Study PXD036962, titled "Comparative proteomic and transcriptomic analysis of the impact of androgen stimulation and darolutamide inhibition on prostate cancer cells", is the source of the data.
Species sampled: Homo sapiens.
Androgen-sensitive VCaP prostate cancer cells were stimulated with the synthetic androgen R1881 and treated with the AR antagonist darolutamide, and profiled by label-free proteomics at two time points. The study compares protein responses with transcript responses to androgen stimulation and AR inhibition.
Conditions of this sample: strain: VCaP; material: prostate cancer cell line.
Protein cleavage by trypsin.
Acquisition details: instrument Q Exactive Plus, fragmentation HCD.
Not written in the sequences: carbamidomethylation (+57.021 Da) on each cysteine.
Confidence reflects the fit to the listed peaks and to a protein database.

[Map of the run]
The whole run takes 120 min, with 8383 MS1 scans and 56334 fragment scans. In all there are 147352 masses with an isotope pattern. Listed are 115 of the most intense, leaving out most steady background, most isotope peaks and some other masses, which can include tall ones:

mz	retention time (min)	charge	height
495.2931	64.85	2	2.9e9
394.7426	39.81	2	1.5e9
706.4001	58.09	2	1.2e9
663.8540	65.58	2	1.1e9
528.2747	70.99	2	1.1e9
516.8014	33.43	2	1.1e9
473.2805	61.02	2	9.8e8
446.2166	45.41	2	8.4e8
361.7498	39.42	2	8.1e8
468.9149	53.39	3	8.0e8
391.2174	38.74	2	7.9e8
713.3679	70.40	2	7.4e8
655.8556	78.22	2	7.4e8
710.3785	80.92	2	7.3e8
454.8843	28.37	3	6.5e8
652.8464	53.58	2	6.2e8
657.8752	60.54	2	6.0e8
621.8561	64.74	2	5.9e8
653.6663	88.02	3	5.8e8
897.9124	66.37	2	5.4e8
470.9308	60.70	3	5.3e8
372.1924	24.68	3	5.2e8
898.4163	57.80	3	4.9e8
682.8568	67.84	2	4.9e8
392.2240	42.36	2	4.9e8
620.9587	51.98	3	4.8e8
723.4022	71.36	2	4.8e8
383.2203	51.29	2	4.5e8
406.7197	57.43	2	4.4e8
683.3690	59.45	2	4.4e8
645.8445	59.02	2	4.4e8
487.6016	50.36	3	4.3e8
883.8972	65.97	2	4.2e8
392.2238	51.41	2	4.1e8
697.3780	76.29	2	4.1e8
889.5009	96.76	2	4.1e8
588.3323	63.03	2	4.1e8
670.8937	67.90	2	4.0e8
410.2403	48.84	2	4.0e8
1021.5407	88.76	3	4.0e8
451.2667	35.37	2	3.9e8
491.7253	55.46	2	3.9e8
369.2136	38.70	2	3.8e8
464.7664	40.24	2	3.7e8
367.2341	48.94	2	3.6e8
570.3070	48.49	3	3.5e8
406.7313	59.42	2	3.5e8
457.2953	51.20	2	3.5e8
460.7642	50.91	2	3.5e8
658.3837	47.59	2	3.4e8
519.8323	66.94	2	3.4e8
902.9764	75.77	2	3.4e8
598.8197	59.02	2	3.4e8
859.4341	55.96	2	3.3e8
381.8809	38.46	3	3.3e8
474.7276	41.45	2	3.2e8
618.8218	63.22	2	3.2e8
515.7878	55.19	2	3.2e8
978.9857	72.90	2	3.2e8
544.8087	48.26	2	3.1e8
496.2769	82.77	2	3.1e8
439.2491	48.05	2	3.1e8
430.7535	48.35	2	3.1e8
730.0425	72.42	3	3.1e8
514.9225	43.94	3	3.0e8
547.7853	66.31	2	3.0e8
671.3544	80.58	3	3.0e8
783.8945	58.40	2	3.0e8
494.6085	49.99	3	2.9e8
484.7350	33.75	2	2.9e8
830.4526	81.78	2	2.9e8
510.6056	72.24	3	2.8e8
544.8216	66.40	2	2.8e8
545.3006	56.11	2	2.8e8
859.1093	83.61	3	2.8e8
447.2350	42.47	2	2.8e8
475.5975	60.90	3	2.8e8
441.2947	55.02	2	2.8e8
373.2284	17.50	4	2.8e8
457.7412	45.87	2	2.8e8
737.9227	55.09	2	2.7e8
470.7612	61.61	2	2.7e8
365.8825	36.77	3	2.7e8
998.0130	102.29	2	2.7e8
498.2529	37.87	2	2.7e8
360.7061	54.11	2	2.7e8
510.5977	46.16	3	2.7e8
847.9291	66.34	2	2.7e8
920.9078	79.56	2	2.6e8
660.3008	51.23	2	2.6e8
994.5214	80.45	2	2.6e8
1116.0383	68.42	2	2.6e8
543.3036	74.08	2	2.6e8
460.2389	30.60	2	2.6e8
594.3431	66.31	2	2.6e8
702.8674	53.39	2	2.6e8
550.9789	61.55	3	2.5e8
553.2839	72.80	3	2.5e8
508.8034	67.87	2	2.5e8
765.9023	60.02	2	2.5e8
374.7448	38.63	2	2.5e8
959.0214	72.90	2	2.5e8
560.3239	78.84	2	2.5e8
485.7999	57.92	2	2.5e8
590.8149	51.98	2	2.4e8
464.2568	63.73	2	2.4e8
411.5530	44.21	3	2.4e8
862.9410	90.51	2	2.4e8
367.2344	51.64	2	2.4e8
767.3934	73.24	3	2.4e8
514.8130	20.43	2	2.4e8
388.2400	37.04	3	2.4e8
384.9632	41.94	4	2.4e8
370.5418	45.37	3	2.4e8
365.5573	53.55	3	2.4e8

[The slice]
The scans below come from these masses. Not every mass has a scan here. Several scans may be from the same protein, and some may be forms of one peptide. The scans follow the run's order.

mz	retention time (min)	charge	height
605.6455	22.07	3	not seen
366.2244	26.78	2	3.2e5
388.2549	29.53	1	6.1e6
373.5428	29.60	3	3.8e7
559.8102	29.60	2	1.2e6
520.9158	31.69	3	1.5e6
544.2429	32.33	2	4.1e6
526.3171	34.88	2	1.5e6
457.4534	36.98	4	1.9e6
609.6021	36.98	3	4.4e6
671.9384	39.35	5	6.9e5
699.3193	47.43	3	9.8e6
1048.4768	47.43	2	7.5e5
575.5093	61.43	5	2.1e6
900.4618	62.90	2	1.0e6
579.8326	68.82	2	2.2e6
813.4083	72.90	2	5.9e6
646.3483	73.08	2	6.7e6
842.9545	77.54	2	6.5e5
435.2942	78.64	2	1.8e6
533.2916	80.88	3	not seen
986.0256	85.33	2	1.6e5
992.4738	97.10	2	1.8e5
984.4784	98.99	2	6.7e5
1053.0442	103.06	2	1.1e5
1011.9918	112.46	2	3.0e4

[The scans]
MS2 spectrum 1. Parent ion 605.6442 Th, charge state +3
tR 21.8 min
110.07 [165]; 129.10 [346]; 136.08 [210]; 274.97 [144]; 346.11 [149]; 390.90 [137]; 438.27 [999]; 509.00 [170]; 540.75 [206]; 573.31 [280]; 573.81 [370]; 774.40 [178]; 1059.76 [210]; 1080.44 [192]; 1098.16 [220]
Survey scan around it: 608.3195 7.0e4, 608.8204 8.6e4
Rank 1: no confident match

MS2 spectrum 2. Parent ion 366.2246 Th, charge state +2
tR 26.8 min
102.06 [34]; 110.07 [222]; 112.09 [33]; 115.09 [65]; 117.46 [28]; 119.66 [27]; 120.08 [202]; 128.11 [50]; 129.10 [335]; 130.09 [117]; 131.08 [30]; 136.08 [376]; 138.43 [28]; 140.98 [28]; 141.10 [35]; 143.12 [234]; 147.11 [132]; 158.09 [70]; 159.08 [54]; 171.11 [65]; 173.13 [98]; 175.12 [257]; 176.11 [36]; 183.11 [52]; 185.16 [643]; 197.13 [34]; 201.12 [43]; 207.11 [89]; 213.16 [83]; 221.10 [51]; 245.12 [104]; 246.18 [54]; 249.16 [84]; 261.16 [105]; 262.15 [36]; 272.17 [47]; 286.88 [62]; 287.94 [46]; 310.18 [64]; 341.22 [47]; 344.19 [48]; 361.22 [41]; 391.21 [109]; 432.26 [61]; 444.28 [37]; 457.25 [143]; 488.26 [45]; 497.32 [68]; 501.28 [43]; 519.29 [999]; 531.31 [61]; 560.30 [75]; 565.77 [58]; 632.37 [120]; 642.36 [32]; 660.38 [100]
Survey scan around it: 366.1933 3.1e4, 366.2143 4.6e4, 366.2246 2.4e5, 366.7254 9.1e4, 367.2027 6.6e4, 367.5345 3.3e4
Rank 1: VISAVSR, 99%
Labelled peaks: 112.09 -> immonium R-NH3; 131.08 -> internal-SA-CO; 143.12 -> internal-AV-CO; 158.09 -> y1-NH3; 159.08 -> internal-SA; 171.11 -> internal-AV; 173.13 -> internal-IS-CO; 175.12 -> y1; 183.11 -> internal-IS-H2O; 185.16 -> a2; 201.12 -> internal-IS; 213.16 -> b2; 245.12 -> y2-NH3; 262.15 -> y2; 344.19 -> y3-NH3; 361.22 -> y3; 432.26 -> y4; 501.28 -> y5-H2O; 519.29 -> y5; 632.37 -> y6

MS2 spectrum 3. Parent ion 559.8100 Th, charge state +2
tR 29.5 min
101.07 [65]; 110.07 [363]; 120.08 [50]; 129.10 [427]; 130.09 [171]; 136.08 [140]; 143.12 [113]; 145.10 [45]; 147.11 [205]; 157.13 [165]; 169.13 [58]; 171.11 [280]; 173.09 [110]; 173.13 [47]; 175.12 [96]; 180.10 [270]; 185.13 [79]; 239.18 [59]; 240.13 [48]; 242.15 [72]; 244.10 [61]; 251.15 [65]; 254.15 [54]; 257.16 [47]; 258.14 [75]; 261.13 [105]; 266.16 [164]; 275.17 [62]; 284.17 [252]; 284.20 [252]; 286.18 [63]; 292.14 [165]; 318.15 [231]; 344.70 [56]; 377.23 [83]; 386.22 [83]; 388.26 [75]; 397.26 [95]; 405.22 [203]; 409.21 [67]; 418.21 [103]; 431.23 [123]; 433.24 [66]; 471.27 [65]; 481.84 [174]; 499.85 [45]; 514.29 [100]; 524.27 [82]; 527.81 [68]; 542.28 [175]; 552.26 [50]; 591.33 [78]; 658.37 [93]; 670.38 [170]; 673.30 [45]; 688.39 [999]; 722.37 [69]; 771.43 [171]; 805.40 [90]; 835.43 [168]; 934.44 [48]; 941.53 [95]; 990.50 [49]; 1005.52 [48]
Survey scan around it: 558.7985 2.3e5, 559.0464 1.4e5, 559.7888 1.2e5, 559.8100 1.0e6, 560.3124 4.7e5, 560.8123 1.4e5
Rank 1: IGIM[+15.9949]PGHIHK, 99%
Labelled peaks: 110.07 -> immonium H; 129.10 -> y1-H2O; 130.09 -> y1-NH3; 143.12 -> a2; 147.11 -> y1; 171.11 -> b2; 251.15 -> internal-HI; 261.13 -> internal-IM[+15.9949]; 266.16 -> y2-H2O; 284.17 -> y2; 284.20 -> b3; 292.14 -> internal-PGH; 318.15 -> internal-GIM[+15.9949]; 344.70 -> y6++; 386.22 -> y7-CH4SO++; 397.26 -> y3; 405.22 -> internal-PGHI; 418.21 -> y7++; 431.23 -> b4; 527.81 -> prec-CH4SO++; 542.28 -> internal-PGHIH; 591.33 -> y5; 658.37 -> b7-CH4SO; 688.39 -> y6; 722.37 -> b7; 771.43 -> y7-CH4SO; 835.43 -> y7; 941.53 -> y9-CH4SO

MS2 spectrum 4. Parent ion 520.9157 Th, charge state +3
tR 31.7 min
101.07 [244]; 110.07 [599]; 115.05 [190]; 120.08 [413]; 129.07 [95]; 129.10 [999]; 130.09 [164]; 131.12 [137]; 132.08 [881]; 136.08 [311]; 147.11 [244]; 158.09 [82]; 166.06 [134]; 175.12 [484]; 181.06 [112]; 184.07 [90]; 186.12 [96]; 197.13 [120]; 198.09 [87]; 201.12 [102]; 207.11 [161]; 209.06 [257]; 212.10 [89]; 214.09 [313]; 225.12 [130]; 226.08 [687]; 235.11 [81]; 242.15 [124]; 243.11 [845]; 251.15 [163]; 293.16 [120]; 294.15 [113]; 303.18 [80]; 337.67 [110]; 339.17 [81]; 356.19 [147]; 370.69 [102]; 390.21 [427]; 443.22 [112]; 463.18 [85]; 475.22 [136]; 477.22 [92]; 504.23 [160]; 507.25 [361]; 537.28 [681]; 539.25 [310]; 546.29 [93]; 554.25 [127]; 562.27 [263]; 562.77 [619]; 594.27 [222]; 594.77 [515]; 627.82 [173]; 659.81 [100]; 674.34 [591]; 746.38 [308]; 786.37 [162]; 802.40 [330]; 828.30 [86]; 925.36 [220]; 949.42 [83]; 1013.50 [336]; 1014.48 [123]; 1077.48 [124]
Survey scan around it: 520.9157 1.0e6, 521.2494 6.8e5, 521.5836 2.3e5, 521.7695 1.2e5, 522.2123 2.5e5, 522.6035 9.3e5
Rank 1: NQLQGAM[+15.9949]QHFSQR, 99%
Labelled peaks: 101.07 -> immonium Q; 110.07 -> immonium H; 120.08 -> immonium F; 129.07 -> internal-GA; 158.09 -> y1-NH3; 175.12 -> y1; 207.11 -> internal-FS-CO; 226.08 -> b2-NH3; 235.11 -> internal-FS; 242.15 -> internal-QL; 243.11 -> b2; 303.18 -> y2; 337.67 -> y5++; 339.17 -> b3-NH3; 356.19 -> b3; 390.21 -> y3; 443.22 -> y7-CH4SO++; 475.22 -> y7++; 507.25 -> y9-CH4SO++; 537.28 -> y4; 539.25 -> y9++; 594.27 -> y10-H2O++; 594.77 -> y10-NH3++; 627.82 -> y11-CH4SO++; 659.81 -> y11++; 674.34 -> y5; 802.40 -> y6; 949.42 -> y7; 1077.48 -> y9

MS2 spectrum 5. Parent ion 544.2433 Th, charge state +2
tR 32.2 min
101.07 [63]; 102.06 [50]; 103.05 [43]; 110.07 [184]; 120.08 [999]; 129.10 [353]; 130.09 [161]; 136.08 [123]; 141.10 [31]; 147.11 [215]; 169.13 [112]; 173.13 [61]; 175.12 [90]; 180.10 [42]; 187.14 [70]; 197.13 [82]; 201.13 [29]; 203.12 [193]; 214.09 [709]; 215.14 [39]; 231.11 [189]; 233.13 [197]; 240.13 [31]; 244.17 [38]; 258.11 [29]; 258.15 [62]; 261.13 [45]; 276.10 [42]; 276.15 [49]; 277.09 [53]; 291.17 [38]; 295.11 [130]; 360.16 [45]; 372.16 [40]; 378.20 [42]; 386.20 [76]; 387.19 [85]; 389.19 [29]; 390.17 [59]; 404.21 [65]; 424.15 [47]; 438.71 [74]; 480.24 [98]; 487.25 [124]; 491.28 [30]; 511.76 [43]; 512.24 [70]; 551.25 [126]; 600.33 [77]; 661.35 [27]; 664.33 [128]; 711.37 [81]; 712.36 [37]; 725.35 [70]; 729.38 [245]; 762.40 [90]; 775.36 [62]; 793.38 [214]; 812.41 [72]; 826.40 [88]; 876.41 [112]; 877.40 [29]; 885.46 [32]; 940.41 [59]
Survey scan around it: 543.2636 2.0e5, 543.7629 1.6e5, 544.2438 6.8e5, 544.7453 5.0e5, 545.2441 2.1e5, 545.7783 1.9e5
Rank 1: FM[+15.9949]ELM[+15.9949]QEK, 99%
Labelled peaks: 101.07 -> immonium Q; 102.06 -> immonium E; 120.08 -> immonium F; 129.10 -> y1-H2O; 130.09 -> y1-NH3; 147.11 -> y1; 231.11 -> b2-CH4SO; 258.15 -> y2-H2O; 276.15 -> y2; 295.11 -> b2; 360.16 -> b3-CH4SO; 372.16 -> internal-M[+15.9949]EL-H2O; 386.20 -> y3-H2O; 387.19 -> y3-NH3; 389.19 -> internal-LM[+15.9949]Q; 390.17 -> internal-M[+15.9949]EL; 404.21 -> y3; 424.15 -> b3; 487.25 -> y4-CH4SO; 512.24 -> prec-CH4SO++; 551.25 -> y4; 600.33 -> y5-CH4SO; 664.33 -> y5; 729.38 -> y6-CH4SO; 775.36 -> y6-H2O; 793.38 -> y6; 876.41 -> y7-CH4SO; 940.41 -> y7

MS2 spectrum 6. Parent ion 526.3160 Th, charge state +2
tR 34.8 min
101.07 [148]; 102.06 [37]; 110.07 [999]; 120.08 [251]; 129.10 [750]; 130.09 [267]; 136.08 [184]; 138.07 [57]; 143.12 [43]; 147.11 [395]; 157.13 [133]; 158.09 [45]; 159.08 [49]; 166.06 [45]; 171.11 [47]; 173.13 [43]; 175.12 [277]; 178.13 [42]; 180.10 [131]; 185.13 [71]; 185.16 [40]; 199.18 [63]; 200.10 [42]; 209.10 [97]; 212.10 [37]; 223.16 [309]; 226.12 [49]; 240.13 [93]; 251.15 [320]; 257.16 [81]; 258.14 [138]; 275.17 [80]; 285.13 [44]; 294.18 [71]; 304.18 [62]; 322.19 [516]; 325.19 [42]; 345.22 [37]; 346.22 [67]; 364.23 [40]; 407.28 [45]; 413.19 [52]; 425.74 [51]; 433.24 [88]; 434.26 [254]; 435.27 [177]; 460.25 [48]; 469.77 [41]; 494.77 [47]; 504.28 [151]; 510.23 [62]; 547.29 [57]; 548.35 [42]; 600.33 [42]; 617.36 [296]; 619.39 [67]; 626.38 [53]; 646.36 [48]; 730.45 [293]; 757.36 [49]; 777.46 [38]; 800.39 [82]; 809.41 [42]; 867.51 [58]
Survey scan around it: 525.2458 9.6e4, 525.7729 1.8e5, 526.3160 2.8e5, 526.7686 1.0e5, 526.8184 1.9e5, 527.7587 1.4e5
Rank 1: LAHLLASAQK, 99%
Labelled peaks: 101.07 -> immonium Q; 110.07 -> immonium H; 129.10 -> y1-H2O; 130.09 -> y1-NH3; 147.11 -> y1; 157.13 -> a2; 159.08 -> internal-AS; 185.13 -> b2; 200.10 -> internal-AQ; 209.10 -> internal-AH; 223.16 -> internal-HL-CO; 251.15 -> internal-HL; 257.16 -> y2-H2O; 258.14 -> y2-NH3; 275.17 -> y2; 304.18 -> b3-H2O; 322.19 -> b3; 364.23 -> internal-HLL; 407.28 -> a4; 425.74 -> y8-NH3++; 433.24 -> y4; 434.26 -> y8++; 435.27 -> b4; 469.77 -> y9++; 504.28 -> y5; 548.35 -> b5; 600.33 -> y6-NH3; 617.36 -> y6; 619.39 -> b6; 730.45 -> y7; 777.46 -> b8; 867.51 -> y8

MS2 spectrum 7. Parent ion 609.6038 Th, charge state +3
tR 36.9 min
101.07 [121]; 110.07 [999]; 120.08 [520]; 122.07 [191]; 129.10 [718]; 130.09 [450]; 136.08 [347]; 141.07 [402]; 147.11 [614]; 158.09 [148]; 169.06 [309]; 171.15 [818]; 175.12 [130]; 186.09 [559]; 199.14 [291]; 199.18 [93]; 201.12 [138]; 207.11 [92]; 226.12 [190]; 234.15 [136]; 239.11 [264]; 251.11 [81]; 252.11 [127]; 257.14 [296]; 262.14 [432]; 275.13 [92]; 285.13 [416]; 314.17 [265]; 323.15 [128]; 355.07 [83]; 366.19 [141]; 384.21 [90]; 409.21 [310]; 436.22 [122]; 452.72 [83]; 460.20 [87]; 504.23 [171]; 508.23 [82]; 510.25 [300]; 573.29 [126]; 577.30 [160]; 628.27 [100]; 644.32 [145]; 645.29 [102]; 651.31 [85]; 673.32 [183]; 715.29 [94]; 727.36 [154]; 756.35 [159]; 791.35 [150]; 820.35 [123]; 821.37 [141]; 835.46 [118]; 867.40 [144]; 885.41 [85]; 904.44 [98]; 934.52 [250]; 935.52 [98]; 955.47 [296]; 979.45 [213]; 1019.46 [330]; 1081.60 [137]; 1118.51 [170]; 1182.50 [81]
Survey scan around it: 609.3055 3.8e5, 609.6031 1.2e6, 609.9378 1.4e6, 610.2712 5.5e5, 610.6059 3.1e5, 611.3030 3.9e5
Rank 1: ANANHHSFQM[+15.9949]YTFDK, 99%
Labelled peaks: 101.07 -> immonium Q; 110.07 -> immonium H; 120.08 -> immonium F; 129.10 -> y1-H2O; 130.09 -> y1-NH3; 136.08 -> immonium Y; 147.11 -> y1; 158.09 -> a2; 169.06 -> b2-NH3; 186.09 -> b2; 239.11 -> b3-H2O; 252.11 -> internal-NH; 262.14 -> y2; 275.13 -> internal-HH; 323.15 -> b6++; 409.21 -> y3; 460.20 -> internal-ANHH; 504.23 -> b9++; 508.23 -> b5; 510.25 -> y4; 645.29 -> b6; 673.32 -> y5; 715.29 -> b7-NH3; 756.35 -> y6-CH4SO; 820.35 -> y6; 821.37 -> y13++; 1118.51 -> y9-CH4SO; 1182.50 -> y9
Likely co-fragmented peptide: VVDLM[+15.9949]AHMASK/2 at m/z 609.31, with 199.14 -> b2; 234.15 -> y2; 314.17 -> b3; 436.22 -> y4; 644.32 -> y6; 904.44 -> y8; 1019.46 -> y9

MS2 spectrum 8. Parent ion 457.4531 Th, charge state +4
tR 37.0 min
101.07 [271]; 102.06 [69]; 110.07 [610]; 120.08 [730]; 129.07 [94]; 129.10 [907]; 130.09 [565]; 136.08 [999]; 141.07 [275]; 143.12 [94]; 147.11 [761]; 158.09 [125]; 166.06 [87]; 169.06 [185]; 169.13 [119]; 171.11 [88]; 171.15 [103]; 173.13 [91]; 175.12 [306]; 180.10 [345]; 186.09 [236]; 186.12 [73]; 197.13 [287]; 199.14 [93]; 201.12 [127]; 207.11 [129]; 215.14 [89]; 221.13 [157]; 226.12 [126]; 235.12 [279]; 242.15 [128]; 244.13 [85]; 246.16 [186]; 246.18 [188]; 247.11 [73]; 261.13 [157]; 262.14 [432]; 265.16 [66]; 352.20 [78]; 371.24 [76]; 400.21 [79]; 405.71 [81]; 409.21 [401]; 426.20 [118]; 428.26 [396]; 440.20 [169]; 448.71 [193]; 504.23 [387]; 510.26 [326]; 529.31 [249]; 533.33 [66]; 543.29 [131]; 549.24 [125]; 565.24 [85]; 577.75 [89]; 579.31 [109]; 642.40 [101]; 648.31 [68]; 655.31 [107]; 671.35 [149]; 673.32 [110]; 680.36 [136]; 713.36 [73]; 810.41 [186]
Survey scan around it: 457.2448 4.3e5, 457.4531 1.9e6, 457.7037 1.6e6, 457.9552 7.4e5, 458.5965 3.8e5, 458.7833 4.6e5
Same neutral mass as scan 7, at another charge and at about the same time. Recurring here: that scan's b2, b9++, y1, y2, y3, y4 and y5.
Rank 1: ANANHHSFQM[+15.9949]YTFDK, 99%
Labelled peaks: 101.07 -> immonium Q; 110.07 -> immonium H; 120.08 -> immonium F; 129.10 -> y1-H2O; 130.09 -> y1-NH3; 136.08 -> immonium Y; 147.11 -> y1; 158.09 -> a2; 169.06 -> b2-NH3; 186.09 -> b2; 244.13 -> y2-H2O; 262.14 -> y2; 409.21 -> y3; 440.20 -> b8++; 504.23 -> b9++; 510.26 -> y4; 577.75 -> b10++; 655.31 -> y5-H2O; 673.32 -> y5

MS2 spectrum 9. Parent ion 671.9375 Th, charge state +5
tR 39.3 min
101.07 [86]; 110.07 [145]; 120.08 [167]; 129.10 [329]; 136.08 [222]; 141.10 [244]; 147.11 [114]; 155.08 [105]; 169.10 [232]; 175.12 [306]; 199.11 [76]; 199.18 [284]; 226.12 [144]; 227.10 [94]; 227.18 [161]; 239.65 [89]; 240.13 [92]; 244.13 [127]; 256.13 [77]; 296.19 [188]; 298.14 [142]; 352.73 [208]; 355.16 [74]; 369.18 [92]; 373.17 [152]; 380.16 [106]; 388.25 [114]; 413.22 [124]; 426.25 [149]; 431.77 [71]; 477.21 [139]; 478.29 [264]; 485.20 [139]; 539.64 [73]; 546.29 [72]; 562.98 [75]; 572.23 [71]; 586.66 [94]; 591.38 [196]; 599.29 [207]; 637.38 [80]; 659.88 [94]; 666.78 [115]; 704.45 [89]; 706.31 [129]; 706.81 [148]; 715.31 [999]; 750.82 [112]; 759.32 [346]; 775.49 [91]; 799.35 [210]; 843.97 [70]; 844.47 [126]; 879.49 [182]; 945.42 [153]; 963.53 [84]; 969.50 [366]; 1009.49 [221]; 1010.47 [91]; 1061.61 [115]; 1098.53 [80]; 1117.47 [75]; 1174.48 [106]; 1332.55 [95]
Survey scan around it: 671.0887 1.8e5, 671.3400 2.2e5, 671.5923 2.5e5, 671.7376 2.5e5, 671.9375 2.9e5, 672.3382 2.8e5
Rank 1: RLAHLLASAQKEPEAAAPAPGTGGDSVCGETHR selected as M+1, 99%
Labelled peaks: 101.07 -> immonium Q; 110.07 -> immonium H; 141.10 -> internal-AP-CO; 155.08 -> internal-PG; 169.10 -> internal-AP; 175.12 -> y1; 199.11 -> internal-EP-CO; 199.18 -> internal-LL-CO; 226.12 -> internal-APG; 227.10 -> internal-EP; 227.18 -> internal-LL; 239.65 -> b4++; 240.13 -> internal-AAP; 256.13 -> internal-PGT; 296.19 -> b5++; 298.14 -> internal-PEA; 352.73 -> b6++; 369.18 -> internal-PEAA; 380.16 -> y6++; 388.25 -> b7++; 413.22 -> y3; 431.77 -> b8++; 477.21 -> y14+++; 478.29 -> b4; 485.20 -> internal-PGTGGD; 562.98 -> b16+++; 586.66 -> b17+++; 591.38 -> b5; 599.29 -> y5; 659.88 -> b12++; 666.78 -> y13++; 704.45 -> b6; 706.31 -> y14-H2O++; 706.81 -> y14-NH3++; 715.31 -> y14++; 750.82 -> y15++; 759.32 -> y6; 775.49 -> b7; 799.35 -> y16++; 843.97 -> b16++; 844.47 -> b16++ isotope; 879.49 -> b17++; 945.42 -> y8; 963.53 -> b19++; 1061.61 -> b10; 1117.47 -> y10; 1174.48 -> y11; 1332.55 -> y13

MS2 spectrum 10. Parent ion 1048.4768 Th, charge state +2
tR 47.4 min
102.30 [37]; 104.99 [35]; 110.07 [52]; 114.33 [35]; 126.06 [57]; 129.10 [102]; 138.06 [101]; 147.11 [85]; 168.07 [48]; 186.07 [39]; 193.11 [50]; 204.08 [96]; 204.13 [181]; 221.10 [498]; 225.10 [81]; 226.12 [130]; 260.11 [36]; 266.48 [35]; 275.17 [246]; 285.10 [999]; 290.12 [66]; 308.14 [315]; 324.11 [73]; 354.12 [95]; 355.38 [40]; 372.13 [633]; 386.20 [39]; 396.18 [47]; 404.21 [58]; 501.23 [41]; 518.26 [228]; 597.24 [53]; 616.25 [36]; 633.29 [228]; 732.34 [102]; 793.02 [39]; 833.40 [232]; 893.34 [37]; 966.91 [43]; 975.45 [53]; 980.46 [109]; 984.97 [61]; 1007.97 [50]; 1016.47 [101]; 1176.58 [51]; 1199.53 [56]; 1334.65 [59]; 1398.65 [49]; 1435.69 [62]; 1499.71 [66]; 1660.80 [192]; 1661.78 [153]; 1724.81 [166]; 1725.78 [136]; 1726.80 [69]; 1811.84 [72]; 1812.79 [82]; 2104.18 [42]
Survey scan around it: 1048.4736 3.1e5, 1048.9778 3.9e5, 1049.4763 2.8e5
Rank 1: M[+15.9949]HSPQTSAM[+15.9949]LFTVDNEAGK, 99%
Labelled peaks: 110.07 -> immonium H; 129.10 -> y1-H2O; 147.11 -> y1; 204.13 -> y2; 221.10 -> b2-CH4SO; 225.10 -> internal-HS; 226.12 -> internal-PQ; 275.17 -> y3; 285.10 -> b2; 308.14 -> b3-CH4SO; 354.12 -> b3-H2O; 372.13 -> b3; 386.20 -> y4-H2O; 404.21 -> y4; 501.23 -> y5-NH3; 518.26 -> y5; 597.24 -> b5; 616.25 -> y6-NH3; 633.29 -> y6; 732.34 -> y7; 833.40 -> y8; 966.91 -> b18-NH3++; 980.46 -> y9; 1176.58 -> y11-CH4SO; 1398.65 -> y13; 1499.71 -> y14; 1724.81 -> y16; 1811.84 -> y17

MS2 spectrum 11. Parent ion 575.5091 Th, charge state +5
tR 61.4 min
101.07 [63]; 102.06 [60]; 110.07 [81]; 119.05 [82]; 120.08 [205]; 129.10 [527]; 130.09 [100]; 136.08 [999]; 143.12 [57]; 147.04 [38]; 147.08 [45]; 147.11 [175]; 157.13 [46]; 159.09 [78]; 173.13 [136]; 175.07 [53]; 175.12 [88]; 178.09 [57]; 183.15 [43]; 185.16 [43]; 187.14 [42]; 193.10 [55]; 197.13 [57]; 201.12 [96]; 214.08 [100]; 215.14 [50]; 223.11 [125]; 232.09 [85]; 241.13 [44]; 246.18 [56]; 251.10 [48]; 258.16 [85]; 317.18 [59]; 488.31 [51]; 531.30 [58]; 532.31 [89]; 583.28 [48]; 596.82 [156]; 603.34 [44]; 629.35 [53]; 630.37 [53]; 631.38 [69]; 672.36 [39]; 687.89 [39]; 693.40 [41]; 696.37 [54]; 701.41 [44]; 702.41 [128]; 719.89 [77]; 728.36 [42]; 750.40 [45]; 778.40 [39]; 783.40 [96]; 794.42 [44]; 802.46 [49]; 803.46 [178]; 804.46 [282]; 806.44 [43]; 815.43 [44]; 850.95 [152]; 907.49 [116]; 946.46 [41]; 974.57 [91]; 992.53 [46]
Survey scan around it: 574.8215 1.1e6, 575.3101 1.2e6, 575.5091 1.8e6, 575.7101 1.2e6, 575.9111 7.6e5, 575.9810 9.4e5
Rank 1: YSLKPNDQILAEDKHKELFDELVK selected as M+1, 99%
Labelled peaks: 101.07 -> immonium Q; 102.06 -> immonium E; 110.07 -> immonium H; 120.08 -> immonium F; 129.10 -> y1-H2O; 130.09 -> y1-NH3; 136.08 -> immonium Y; 147.11 -> y1; 173.13 -> internal-SL-CO; 201.12 -> internal-SL; 223.11 -> a2; 246.18 -> y2; 251.10 -> b2; 488.31 -> y4; 603.34 -> y5; 629.35 -> y10++; 693.40 -> y11++; 750.40 -> y6; 794.42 -> y20+++; 815.43 -> y13++; 850.95 -> y14++; 907.49 -> y15++; 946.46 -> b8; 992.53 -> y8

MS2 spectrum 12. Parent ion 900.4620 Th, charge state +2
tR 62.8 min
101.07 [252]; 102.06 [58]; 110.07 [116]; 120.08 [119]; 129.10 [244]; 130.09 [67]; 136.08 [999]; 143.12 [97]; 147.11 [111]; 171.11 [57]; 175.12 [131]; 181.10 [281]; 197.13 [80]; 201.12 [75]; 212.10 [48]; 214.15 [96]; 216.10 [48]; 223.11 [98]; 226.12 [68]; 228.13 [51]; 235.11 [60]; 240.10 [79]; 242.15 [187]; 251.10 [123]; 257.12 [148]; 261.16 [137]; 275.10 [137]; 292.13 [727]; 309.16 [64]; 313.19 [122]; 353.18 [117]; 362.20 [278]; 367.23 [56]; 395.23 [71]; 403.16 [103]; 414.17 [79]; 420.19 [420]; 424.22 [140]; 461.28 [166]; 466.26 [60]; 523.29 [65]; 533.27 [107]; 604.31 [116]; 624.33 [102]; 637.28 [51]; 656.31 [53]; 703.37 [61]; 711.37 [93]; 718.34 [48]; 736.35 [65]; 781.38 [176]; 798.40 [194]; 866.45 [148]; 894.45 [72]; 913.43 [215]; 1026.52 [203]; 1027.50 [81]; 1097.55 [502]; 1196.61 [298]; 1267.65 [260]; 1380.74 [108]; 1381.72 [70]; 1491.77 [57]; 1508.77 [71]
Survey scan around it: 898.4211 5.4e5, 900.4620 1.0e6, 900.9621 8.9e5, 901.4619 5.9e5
Rank 1: YQQLAVALDSSYVTNK, 99%
Labelled peaks: 101.07 -> immonium Q; 129.10 -> y1-H2O; 130.09 -> y1-NH3; 136.08 -> immonium Y; 143.12 -> internal-AV-CO; 147.11 -> y1; 171.11 -> internal-AV; 201.12 -> internal-VT; 214.15 -> internal-QL-CO; 216.10 -> internal-TN; 223.11 -> internal-SY-CO; 242.15 -> internal-QL; 251.10 -> internal-SY; 257.12 -> internal-QQ; 261.16 -> y2; 275.10 -> b2-NH3; 292.13 -> b2; 313.19 -> internal-QLA; 362.20 -> y3; 403.16 -> b3-NH3; 420.19 -> b3; 461.28 -> y4; 533.27 -> b4; 604.31 -> b5; 624.33 -> y5; 703.37 -> b6; 798.40 -> y7; 913.43 -> y8; 1026.52 -> y9; 1097.55 -> y10; 1196.61 -> y11; 1267.65 -> y12; 1380.74 -> y13; 1491.77 -> y14-NH3

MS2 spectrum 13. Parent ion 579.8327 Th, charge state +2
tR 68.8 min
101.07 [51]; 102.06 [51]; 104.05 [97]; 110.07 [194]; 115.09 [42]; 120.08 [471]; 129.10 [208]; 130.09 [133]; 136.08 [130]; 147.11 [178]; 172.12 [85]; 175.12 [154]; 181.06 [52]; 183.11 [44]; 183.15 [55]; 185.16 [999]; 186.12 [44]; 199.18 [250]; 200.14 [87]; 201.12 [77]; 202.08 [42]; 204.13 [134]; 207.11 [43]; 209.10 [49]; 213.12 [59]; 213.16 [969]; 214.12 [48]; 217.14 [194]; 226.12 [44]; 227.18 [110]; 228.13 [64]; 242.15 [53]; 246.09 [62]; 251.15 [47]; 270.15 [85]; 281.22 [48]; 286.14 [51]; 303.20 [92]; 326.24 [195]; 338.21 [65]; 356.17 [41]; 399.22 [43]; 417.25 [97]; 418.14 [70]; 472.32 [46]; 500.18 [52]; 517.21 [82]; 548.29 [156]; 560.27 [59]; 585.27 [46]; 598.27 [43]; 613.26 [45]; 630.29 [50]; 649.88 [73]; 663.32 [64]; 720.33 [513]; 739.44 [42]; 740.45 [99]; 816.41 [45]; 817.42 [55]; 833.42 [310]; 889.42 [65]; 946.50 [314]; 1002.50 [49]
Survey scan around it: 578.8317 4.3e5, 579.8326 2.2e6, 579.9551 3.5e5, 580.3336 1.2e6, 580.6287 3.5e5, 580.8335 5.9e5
Rank 1: IVLLGDMNVGK, 99%
Labelled peaks: 104.05 -> immonium M; 129.10 -> y1-H2O; 130.09 -> y1-NH3; 147.11 -> y1; 185.16 -> a2; 186.12 -> y2-H2O; 199.18 -> internal-LL-CO; 204.13 -> y2; 213.16 -> b2; 227.18 -> internal-LL; 246.09 -> internal-MN; 286.14 -> internal-LGD; 303.20 -> y3; 326.24 -> b3; 399.22 -> internal-LLGD; 417.25 -> y4; 418.14 -> internal-GDMN; 548.29 -> y5; 663.32 -> y6; 720.33 -> y7; 833.42 -> y8; 946.50 -> y9

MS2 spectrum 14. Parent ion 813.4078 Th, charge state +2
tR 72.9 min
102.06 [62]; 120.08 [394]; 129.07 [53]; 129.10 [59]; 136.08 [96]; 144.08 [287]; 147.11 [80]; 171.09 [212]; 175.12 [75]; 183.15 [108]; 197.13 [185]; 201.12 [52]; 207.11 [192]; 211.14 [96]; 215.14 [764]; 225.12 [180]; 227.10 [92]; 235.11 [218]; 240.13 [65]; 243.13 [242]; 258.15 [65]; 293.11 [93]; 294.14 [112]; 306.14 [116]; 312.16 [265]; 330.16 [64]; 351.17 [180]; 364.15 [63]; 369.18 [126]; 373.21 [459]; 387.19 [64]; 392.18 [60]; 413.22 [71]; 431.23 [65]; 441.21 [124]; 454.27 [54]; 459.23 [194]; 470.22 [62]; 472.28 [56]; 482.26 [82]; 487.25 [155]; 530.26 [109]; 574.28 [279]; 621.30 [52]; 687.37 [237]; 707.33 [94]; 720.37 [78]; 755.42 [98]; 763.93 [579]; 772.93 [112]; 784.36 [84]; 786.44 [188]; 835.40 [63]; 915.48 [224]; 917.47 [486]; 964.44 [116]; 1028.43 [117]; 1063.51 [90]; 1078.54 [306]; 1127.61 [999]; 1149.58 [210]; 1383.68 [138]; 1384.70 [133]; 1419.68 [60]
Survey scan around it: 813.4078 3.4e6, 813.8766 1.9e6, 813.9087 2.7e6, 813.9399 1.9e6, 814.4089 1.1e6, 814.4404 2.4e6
Rank 1: EISFAYEVLSNPEK, 99%
Labelled peaks: 102.06 -> a1; 120.08 -> immonium F; 129.10 -> y1-H2O; 136.08 -> immonium Y; 147.11 -> y1; 201.12 -> internal-IS; 207.11 -> internal-SF-CO; 215.14 -> a2; 225.12 -> b2-H2O; 227.10 -> internal-PE; 235.11 -> internal-SF; 243.13 -> b2; 258.15 -> y2-H2O; 293.11 -> internal-YE; 306.14 -> internal-SFA; 312.16 -> b3-H2O; 330.16 -> b3; 364.15 -> internal-AYE; 373.21 -> y3; 392.18 -> internal-YEV; 459.23 -> b4-H2O; 470.22 -> y4-NH3; 487.25 -> y4; 530.26 -> b5-H2O; 574.28 -> y5; 687.37 -> y6; 786.44 -> y7; 915.48 -> y8; 1078.54 -> y9; 1149.58 -> y10; 1383.68 -> y12
Likely co-fragmented peptide: ELGSLPLPLSTSEQR/2 at m/z 813.94, with 175.12 -> y1; 387.19 -> b4; 707.33 -> y6; 917.47 -> y8; 1127.61 -> y10

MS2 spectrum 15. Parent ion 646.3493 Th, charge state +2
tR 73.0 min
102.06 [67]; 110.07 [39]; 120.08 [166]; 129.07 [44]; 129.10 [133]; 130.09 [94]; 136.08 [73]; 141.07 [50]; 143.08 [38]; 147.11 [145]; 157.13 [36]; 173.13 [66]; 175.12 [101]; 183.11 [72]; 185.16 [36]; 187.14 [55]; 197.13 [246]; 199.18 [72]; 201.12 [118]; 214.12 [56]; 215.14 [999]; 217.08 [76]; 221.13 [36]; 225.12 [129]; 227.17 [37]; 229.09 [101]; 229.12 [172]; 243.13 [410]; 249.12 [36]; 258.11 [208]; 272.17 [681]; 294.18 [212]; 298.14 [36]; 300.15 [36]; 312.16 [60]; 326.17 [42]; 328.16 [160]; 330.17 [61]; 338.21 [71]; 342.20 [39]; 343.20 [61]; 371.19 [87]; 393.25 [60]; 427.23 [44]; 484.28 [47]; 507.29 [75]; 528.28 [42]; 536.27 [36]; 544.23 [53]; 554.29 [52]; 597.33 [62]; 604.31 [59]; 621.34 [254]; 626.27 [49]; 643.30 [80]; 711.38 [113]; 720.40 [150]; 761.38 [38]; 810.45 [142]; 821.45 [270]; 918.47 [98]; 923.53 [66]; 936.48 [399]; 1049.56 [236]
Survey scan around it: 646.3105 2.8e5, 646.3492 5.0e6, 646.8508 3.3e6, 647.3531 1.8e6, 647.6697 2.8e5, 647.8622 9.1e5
Rank 1: ELLDTVNNVFK, 99%
Labelled peaks: 102.06 -> a1; 120.08 -> immonium F; 129.10 -> y1-H2O; 130.09 -> y1-NH3; 147.11 -> y1; 173.13 -> internal-TV-CO; 183.11 -> internal-TV-H2O; 199.18 -> internal-LL-CO; 201.12 -> internal-TV; 214.12 -> internal-VN; 215.14 -> a2; 217.08 -> internal-DT; 225.12 -> b2-H2O; 227.17 -> internal-LL; 229.09 -> internal-NN; 229.12 -> internal-LD; 243.13 -> b2; 294.18 -> y2; 312.16 -> internal-LDT-H2O; 328.16 -> internal-VNN; 330.17 -> internal-LDT; 338.21 -> b3-H2O; 342.20 -> internal-LLD; 393.25 -> y3; 427.23 -> internal-VNNV; 507.29 -> y4; 554.29 -> b5-H2O; 604.31 -> y5-NH3; 621.34 -> y5; 720.40 -> y6; 821.45 -> y7; 918.47 -> y8-H2O; 936.48 -> y8; 1049.56 -> y9

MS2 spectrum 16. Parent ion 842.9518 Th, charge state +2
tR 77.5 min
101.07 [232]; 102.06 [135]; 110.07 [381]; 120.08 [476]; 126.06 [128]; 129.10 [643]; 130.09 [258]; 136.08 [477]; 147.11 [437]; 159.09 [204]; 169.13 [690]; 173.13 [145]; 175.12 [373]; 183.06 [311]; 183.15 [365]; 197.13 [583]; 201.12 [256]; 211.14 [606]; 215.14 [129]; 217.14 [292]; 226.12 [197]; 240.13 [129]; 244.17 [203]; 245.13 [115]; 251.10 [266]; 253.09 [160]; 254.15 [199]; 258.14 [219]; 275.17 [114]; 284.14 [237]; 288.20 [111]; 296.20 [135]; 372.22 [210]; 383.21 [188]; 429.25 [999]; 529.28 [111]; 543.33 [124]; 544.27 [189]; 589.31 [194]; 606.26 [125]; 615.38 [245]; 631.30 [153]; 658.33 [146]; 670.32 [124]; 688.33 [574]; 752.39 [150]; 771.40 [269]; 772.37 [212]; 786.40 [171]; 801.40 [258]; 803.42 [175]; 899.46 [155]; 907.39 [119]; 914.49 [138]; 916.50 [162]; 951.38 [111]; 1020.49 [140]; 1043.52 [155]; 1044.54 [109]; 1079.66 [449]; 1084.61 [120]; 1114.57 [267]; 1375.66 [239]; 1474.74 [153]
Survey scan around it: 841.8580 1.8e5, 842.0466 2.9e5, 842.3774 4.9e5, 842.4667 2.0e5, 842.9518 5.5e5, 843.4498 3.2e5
Rank 1: LPVGGFAELIGSN[+0.9840]GPQK, 99%
Labelled peaks: 101.07 -> immonium Q; 102.06 -> immonium E; 120.08 -> immonium F; 129.10 -> y1-H2O; 130.09 -> y1-NH3; 147.11 -> y1; 183.15 -> a2; 211.14 -> b2; 254.15 -> internal-PVG; 258.14 -> y2-NH3; 275.17 -> y2; 372.22 -> y3; 429.25 -> y4; 529.28 -> internal-PVGGFA; 544.27 -> y5; 631.30 -> y6; 670.32 -> y7-H2O; 688.33 -> y7; 771.40 -> b8; 786.40 -> y16++; 801.40 -> y8; 914.49 -> y9; 1043.52 -> y10; 1114.57 -> y11; 1375.66 -> y14; 1474.74 -> y15

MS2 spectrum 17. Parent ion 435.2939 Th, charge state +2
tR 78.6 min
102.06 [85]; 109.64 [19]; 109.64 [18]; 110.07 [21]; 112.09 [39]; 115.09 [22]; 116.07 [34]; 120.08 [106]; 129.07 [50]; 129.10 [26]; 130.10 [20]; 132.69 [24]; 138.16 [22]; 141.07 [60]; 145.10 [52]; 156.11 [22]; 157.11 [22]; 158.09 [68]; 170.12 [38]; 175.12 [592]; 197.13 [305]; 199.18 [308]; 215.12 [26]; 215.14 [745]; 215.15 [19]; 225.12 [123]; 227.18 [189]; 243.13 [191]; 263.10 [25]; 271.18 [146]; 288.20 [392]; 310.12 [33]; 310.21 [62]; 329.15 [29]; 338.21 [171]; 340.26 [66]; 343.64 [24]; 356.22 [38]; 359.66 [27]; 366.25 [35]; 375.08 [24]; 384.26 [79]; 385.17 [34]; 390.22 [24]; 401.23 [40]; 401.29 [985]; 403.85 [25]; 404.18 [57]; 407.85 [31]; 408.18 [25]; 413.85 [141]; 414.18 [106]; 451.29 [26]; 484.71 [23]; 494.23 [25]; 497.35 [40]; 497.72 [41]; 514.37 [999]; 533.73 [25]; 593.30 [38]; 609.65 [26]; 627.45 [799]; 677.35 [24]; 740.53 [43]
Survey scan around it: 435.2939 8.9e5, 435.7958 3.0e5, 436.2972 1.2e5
Rank 1: ELLLLIR, 60%; else ELLLLLR, 35%
Leucine and isoleucine cannot be told apart here.
Labelled peaks, taking the likeliest candidate: 102.06 -> a1; 112.09 -> immonium R-NH3; 157.11 -> y1-H2O; 158.09 -> y1-NH3; 175.12 -> y1; 199.18 -> internal-LL-CO; 215.14 -> a2; 225.12 -> b2-H2O; 227.18 -> internal-LL; 243.13 -> b2; 271.18 -> y2-NH3; 288.20 -> y2; 338.21 -> b3-H2O; 340.26 -> internal-LLL; 356.22 -> b3; 384.26 -> y3-NH3; 401.29 -> y3; 451.29 -> b4-H2O; 497.35 -> y4-NH3; 514.37 -> y4; 627.45 -> y5; 740.53 -> y6

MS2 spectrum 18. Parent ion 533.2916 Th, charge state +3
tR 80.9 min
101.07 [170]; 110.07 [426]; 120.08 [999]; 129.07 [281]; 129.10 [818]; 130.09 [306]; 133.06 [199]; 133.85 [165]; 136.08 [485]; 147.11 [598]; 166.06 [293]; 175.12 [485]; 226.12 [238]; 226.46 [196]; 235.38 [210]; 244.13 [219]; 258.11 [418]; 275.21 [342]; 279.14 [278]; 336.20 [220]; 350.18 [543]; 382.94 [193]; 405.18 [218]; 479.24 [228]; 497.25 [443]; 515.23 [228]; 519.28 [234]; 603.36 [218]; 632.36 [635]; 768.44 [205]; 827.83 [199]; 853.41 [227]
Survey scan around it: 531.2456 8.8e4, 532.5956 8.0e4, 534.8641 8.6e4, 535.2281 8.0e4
Rank 1: [+27.9949]-HLAFIDQLIEDKK, 90%
Labelled peaks: 101.07 -> immonium Q; 110.07 -> immonium H; 120.08 -> immonium F; 129.10 -> y1-H2O; 130.09 -> y1-NH3; 147.11 -> y1; 166.06 -> b1; 244.13 -> internal-DK; 275.21 -> y2; 279.14 -> b2; 350.18 -> b3; 479.24 -> b4-H2O; 497.25 -> b4; 519.28 -> y4; 632.36 -> y5; 853.41 -> b7

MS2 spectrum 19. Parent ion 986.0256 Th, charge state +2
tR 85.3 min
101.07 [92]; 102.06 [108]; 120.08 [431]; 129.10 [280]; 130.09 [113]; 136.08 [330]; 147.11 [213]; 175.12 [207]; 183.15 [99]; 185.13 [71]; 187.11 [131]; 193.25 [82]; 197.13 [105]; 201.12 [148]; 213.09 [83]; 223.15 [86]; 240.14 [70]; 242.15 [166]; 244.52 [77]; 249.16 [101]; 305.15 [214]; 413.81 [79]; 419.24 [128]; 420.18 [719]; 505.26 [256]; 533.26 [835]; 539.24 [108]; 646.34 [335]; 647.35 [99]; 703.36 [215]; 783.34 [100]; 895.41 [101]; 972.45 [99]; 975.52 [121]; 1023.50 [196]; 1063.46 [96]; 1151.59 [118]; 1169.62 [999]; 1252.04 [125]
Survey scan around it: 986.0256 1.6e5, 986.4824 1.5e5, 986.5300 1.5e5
Rank 1: [+27.9949]-LYDILGVPPGASENELKK, 40%
Labelled peaks: 102.06 -> immonium E; 129.10 -> y1-H2O; 130.09 -> y1-NH3; 136.08 -> immonium Y; 147.11 -> y1; 197.13 -> internal-VP; 305.15 -> b2; 420.18 -> b3; 505.26 -> a4; 533.26 -> b4; 539.24 -> internal-PPGASE; 646.34 -> b5; 703.36 -> b6; 1169.62 -> y11

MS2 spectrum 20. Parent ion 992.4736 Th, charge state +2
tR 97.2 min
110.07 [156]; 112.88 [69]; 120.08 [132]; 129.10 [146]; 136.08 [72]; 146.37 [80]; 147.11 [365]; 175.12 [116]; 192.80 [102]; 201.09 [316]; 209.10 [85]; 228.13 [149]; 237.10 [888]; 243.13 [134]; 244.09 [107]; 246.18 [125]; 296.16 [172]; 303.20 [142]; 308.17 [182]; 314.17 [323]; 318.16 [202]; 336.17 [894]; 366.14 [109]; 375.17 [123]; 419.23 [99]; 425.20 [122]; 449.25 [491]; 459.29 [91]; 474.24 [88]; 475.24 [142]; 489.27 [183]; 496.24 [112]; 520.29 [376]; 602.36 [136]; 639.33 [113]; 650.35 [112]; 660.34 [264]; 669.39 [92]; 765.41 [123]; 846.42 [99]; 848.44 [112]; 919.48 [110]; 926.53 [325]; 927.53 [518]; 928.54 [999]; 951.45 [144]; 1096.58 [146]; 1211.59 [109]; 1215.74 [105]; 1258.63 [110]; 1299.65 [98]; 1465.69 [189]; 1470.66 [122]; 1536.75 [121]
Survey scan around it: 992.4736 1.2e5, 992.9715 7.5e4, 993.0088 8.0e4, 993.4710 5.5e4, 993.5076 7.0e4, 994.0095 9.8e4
Rank 1: EALEAMQDLAM[+15.9949]YINEVK, 98%
Labelled peaks: 129.10 -> y1-H2O; 136.08 -> immonium Y; 147.11 -> y1; 201.09 -> b2; 246.18 -> y2; 296.16 -> b3-H2O; 314.17 -> b3; 425.20 -> b4-H2O; 489.27 -> y4; 496.24 -> b5-H2O; 602.36 -> y5; 765.41 -> y6; 919.48 -> y8-CH4SO; 1096.58 -> y9; 1211.59 -> y10

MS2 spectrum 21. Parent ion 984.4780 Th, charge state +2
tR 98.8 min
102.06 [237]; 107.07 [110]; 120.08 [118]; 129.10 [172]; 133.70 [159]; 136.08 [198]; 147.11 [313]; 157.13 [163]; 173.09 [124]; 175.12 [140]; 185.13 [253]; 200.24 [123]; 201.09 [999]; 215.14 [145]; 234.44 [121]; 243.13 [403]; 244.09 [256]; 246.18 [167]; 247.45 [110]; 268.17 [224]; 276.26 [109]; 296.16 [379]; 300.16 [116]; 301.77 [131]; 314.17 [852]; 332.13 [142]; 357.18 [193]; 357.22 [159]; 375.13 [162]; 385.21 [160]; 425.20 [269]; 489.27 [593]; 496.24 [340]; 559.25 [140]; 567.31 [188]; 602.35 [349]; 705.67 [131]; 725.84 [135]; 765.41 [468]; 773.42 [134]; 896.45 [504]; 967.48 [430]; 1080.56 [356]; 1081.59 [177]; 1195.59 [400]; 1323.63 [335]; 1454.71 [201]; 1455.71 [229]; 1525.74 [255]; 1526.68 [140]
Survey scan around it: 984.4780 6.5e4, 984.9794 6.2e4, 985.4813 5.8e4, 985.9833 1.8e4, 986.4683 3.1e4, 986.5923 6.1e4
Against scan 20, the neutral mass is about 15.99 Da lighter. Shared peaks include scan 20's b2, b3, y1, y2, y4, y5 and y6. Moved by the same mass: scan 20's y9 to 1080.56, y10 to 1195.59.
Rank 1: EALEAMQDLAMYINEVK, 99%
Labelled peaks: 102.06 -> a1; 129.10 -> y1-H2O; 136.08 -> immonium Y; 147.11 -> y1; 157.13 -> internal-AL-CO; 173.09 -> a2; 185.13 -> internal-AL; 201.09 -> b2; 215.14 -> internal-LE-CO; 243.13 -> internal-LE; 244.09 -> internal-QD; 246.18 -> y2; 296.16 -> b3-H2O; 300.16 -> internal-DLA; 314.17 -> b3; 332.13 -> internal-EAM; 357.18 -> internal-QDL; 357.22 -> y3-H2O; 375.13 -> internal-MQD; 385.21 -> internal-ALEA; 425.20 -> b4-H2O; 489.27 -> y4; 496.24 -> b5-H2O; 602.35 -> y5; 765.41 -> y6; 896.45 -> y7; 967.48 -> y8; 1080.56 -> y9; 1195.59 -> y10; 1454.71 -> y12; 1455.71 -> y12 isotope; 1525.74 -> y13

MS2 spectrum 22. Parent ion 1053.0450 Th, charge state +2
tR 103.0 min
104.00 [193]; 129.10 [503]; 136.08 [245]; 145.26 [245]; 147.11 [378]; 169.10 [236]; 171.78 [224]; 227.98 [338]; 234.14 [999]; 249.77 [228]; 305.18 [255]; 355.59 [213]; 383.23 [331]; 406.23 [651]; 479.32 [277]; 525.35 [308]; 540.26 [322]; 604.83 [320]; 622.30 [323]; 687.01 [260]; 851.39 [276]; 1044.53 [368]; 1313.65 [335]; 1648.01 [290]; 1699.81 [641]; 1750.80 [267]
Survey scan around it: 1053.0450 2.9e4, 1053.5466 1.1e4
Rank 1: [-17.0265]-QSLVELEDRFLGLTDTASK, 90%
Labelled peaks: 129.10 -> y1-H2O; 147.11 -> y1; 234.14 -> y2; 305.18 -> y3; 406.23 -> y4; 540.26 -> b5; 604.83 -> y11++; 622.30 -> y6; 1044.53 -> prec-NH3++

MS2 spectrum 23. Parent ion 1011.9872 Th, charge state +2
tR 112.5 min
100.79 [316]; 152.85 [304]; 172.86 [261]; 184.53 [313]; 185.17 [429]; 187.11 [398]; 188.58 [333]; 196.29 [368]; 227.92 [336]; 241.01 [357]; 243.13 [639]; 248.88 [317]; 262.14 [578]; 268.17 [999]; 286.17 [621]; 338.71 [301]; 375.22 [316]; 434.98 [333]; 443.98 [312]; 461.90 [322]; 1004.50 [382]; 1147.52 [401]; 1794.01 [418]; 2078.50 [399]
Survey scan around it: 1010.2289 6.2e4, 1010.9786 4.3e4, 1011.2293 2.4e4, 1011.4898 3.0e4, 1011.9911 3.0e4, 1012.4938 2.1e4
Rank 1: VSVLESM[+15.9949]IDDLQWDIDK selected as M+1, 85%
Labelled peaks: 187.11 -> b2; 262.14 -> y2; 268.17 -> b3-H2O; 286.17 -> b3; 375.22 -> y3; 1147.52 -> y9

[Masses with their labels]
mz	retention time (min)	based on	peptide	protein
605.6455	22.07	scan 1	unlabelled	-
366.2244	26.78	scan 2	VISAVSR	VAV2
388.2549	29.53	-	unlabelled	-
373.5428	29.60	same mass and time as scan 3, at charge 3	IGIM[+15.9949]PGHIHK	SUCLG1
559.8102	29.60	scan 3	IGIM[+15.9949]PGHIHK	SUCLG1
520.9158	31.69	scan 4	NQLQGAM[+15.9949]QHFSQR	WWP2
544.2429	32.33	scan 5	FM[+15.9949]ELM[+15.9949]QEK	GOLGA2
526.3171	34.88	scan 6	LAHLLASAQK	GOLGA2
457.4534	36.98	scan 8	ANANHHSFQM[+15.9949]YTFDK	VAV2
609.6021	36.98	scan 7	ANANHHSFQM[+15.9949]YTFDK	VAV2
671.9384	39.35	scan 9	RLAHLLASAQKEPEAAAPAPGTGGDSVCGETHR selected as M+1	GOLGA2
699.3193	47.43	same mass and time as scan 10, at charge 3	M[+15.9949]HSPQTSAM[+15.9949]LFTVDNEAGK	AARS1
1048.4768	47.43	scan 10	M[+15.9949]HSPQTSAM[+15.9949]LFTVDNEAGK	AARS1
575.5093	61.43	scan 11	YSLKPNDQILAEDKHKELFDELVK selected as M+1	ADK
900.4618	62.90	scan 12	YQQLAVALDSSYVTNK	GOLGA2
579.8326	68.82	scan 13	IVLLGDMNVGK	RAB20
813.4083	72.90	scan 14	EISFAYEVLSNPEK	DNAJA2
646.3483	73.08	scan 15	ELLDTVNNVFK	PDCD10
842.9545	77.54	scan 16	LPVGGFAELIGSN[+0.9840]GPQK	WWP2
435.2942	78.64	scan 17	ELLLLIR (I or L uncertain)	DCAF1 (or a close relative)
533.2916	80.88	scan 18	[+27.9949]-HLAFIDQLIEDKK	CEP131
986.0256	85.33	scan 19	[+27.9949]-LYDILGVPPGASENELKK (only a guess)	DNAJA2, if the peptide is right
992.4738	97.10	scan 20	EALEAMQDLAM[+15.9949]YINEVK	VAV2
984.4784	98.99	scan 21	EALEAMQDLAMYINEVK	VAV2
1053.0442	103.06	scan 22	[-17.0265]-QSLVELEDRFLGLTDTASK	RAB20
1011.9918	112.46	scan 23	VSVLESM[+15.9949]IDDLQWDIDK selected as M+1	RNF20

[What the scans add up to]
- Scans 2, 7, 8, 20 and 21: 3 peptides of Guanine nucleotide exchange factor VAV2 (VAV2, P52735). These scans cover residues 108-114, 361-377 and 519-533 of its 878 residues.
- Scans 4 and 16: 2 peptides of NEDD4-like E3 ubiquitin-protein ligase WWP2 (WWP2, O00308). These scans cover residues 377-389 and 804-820 of its 870 residues.
- Scans 5, 6, 9 and 12: 4 peptides of Golgin subfamily A member 2 (GOLGA2, Q08379). These scans cover residues 163-178, 767-799 and 812-819 of its 1002 residues.
- Scans 13 and 22: 2 peptides of Ras-related protein Rab-20 (RAB20, Q9NX57). These scans cover residues 8-18 and 86-104 of its 234 residues.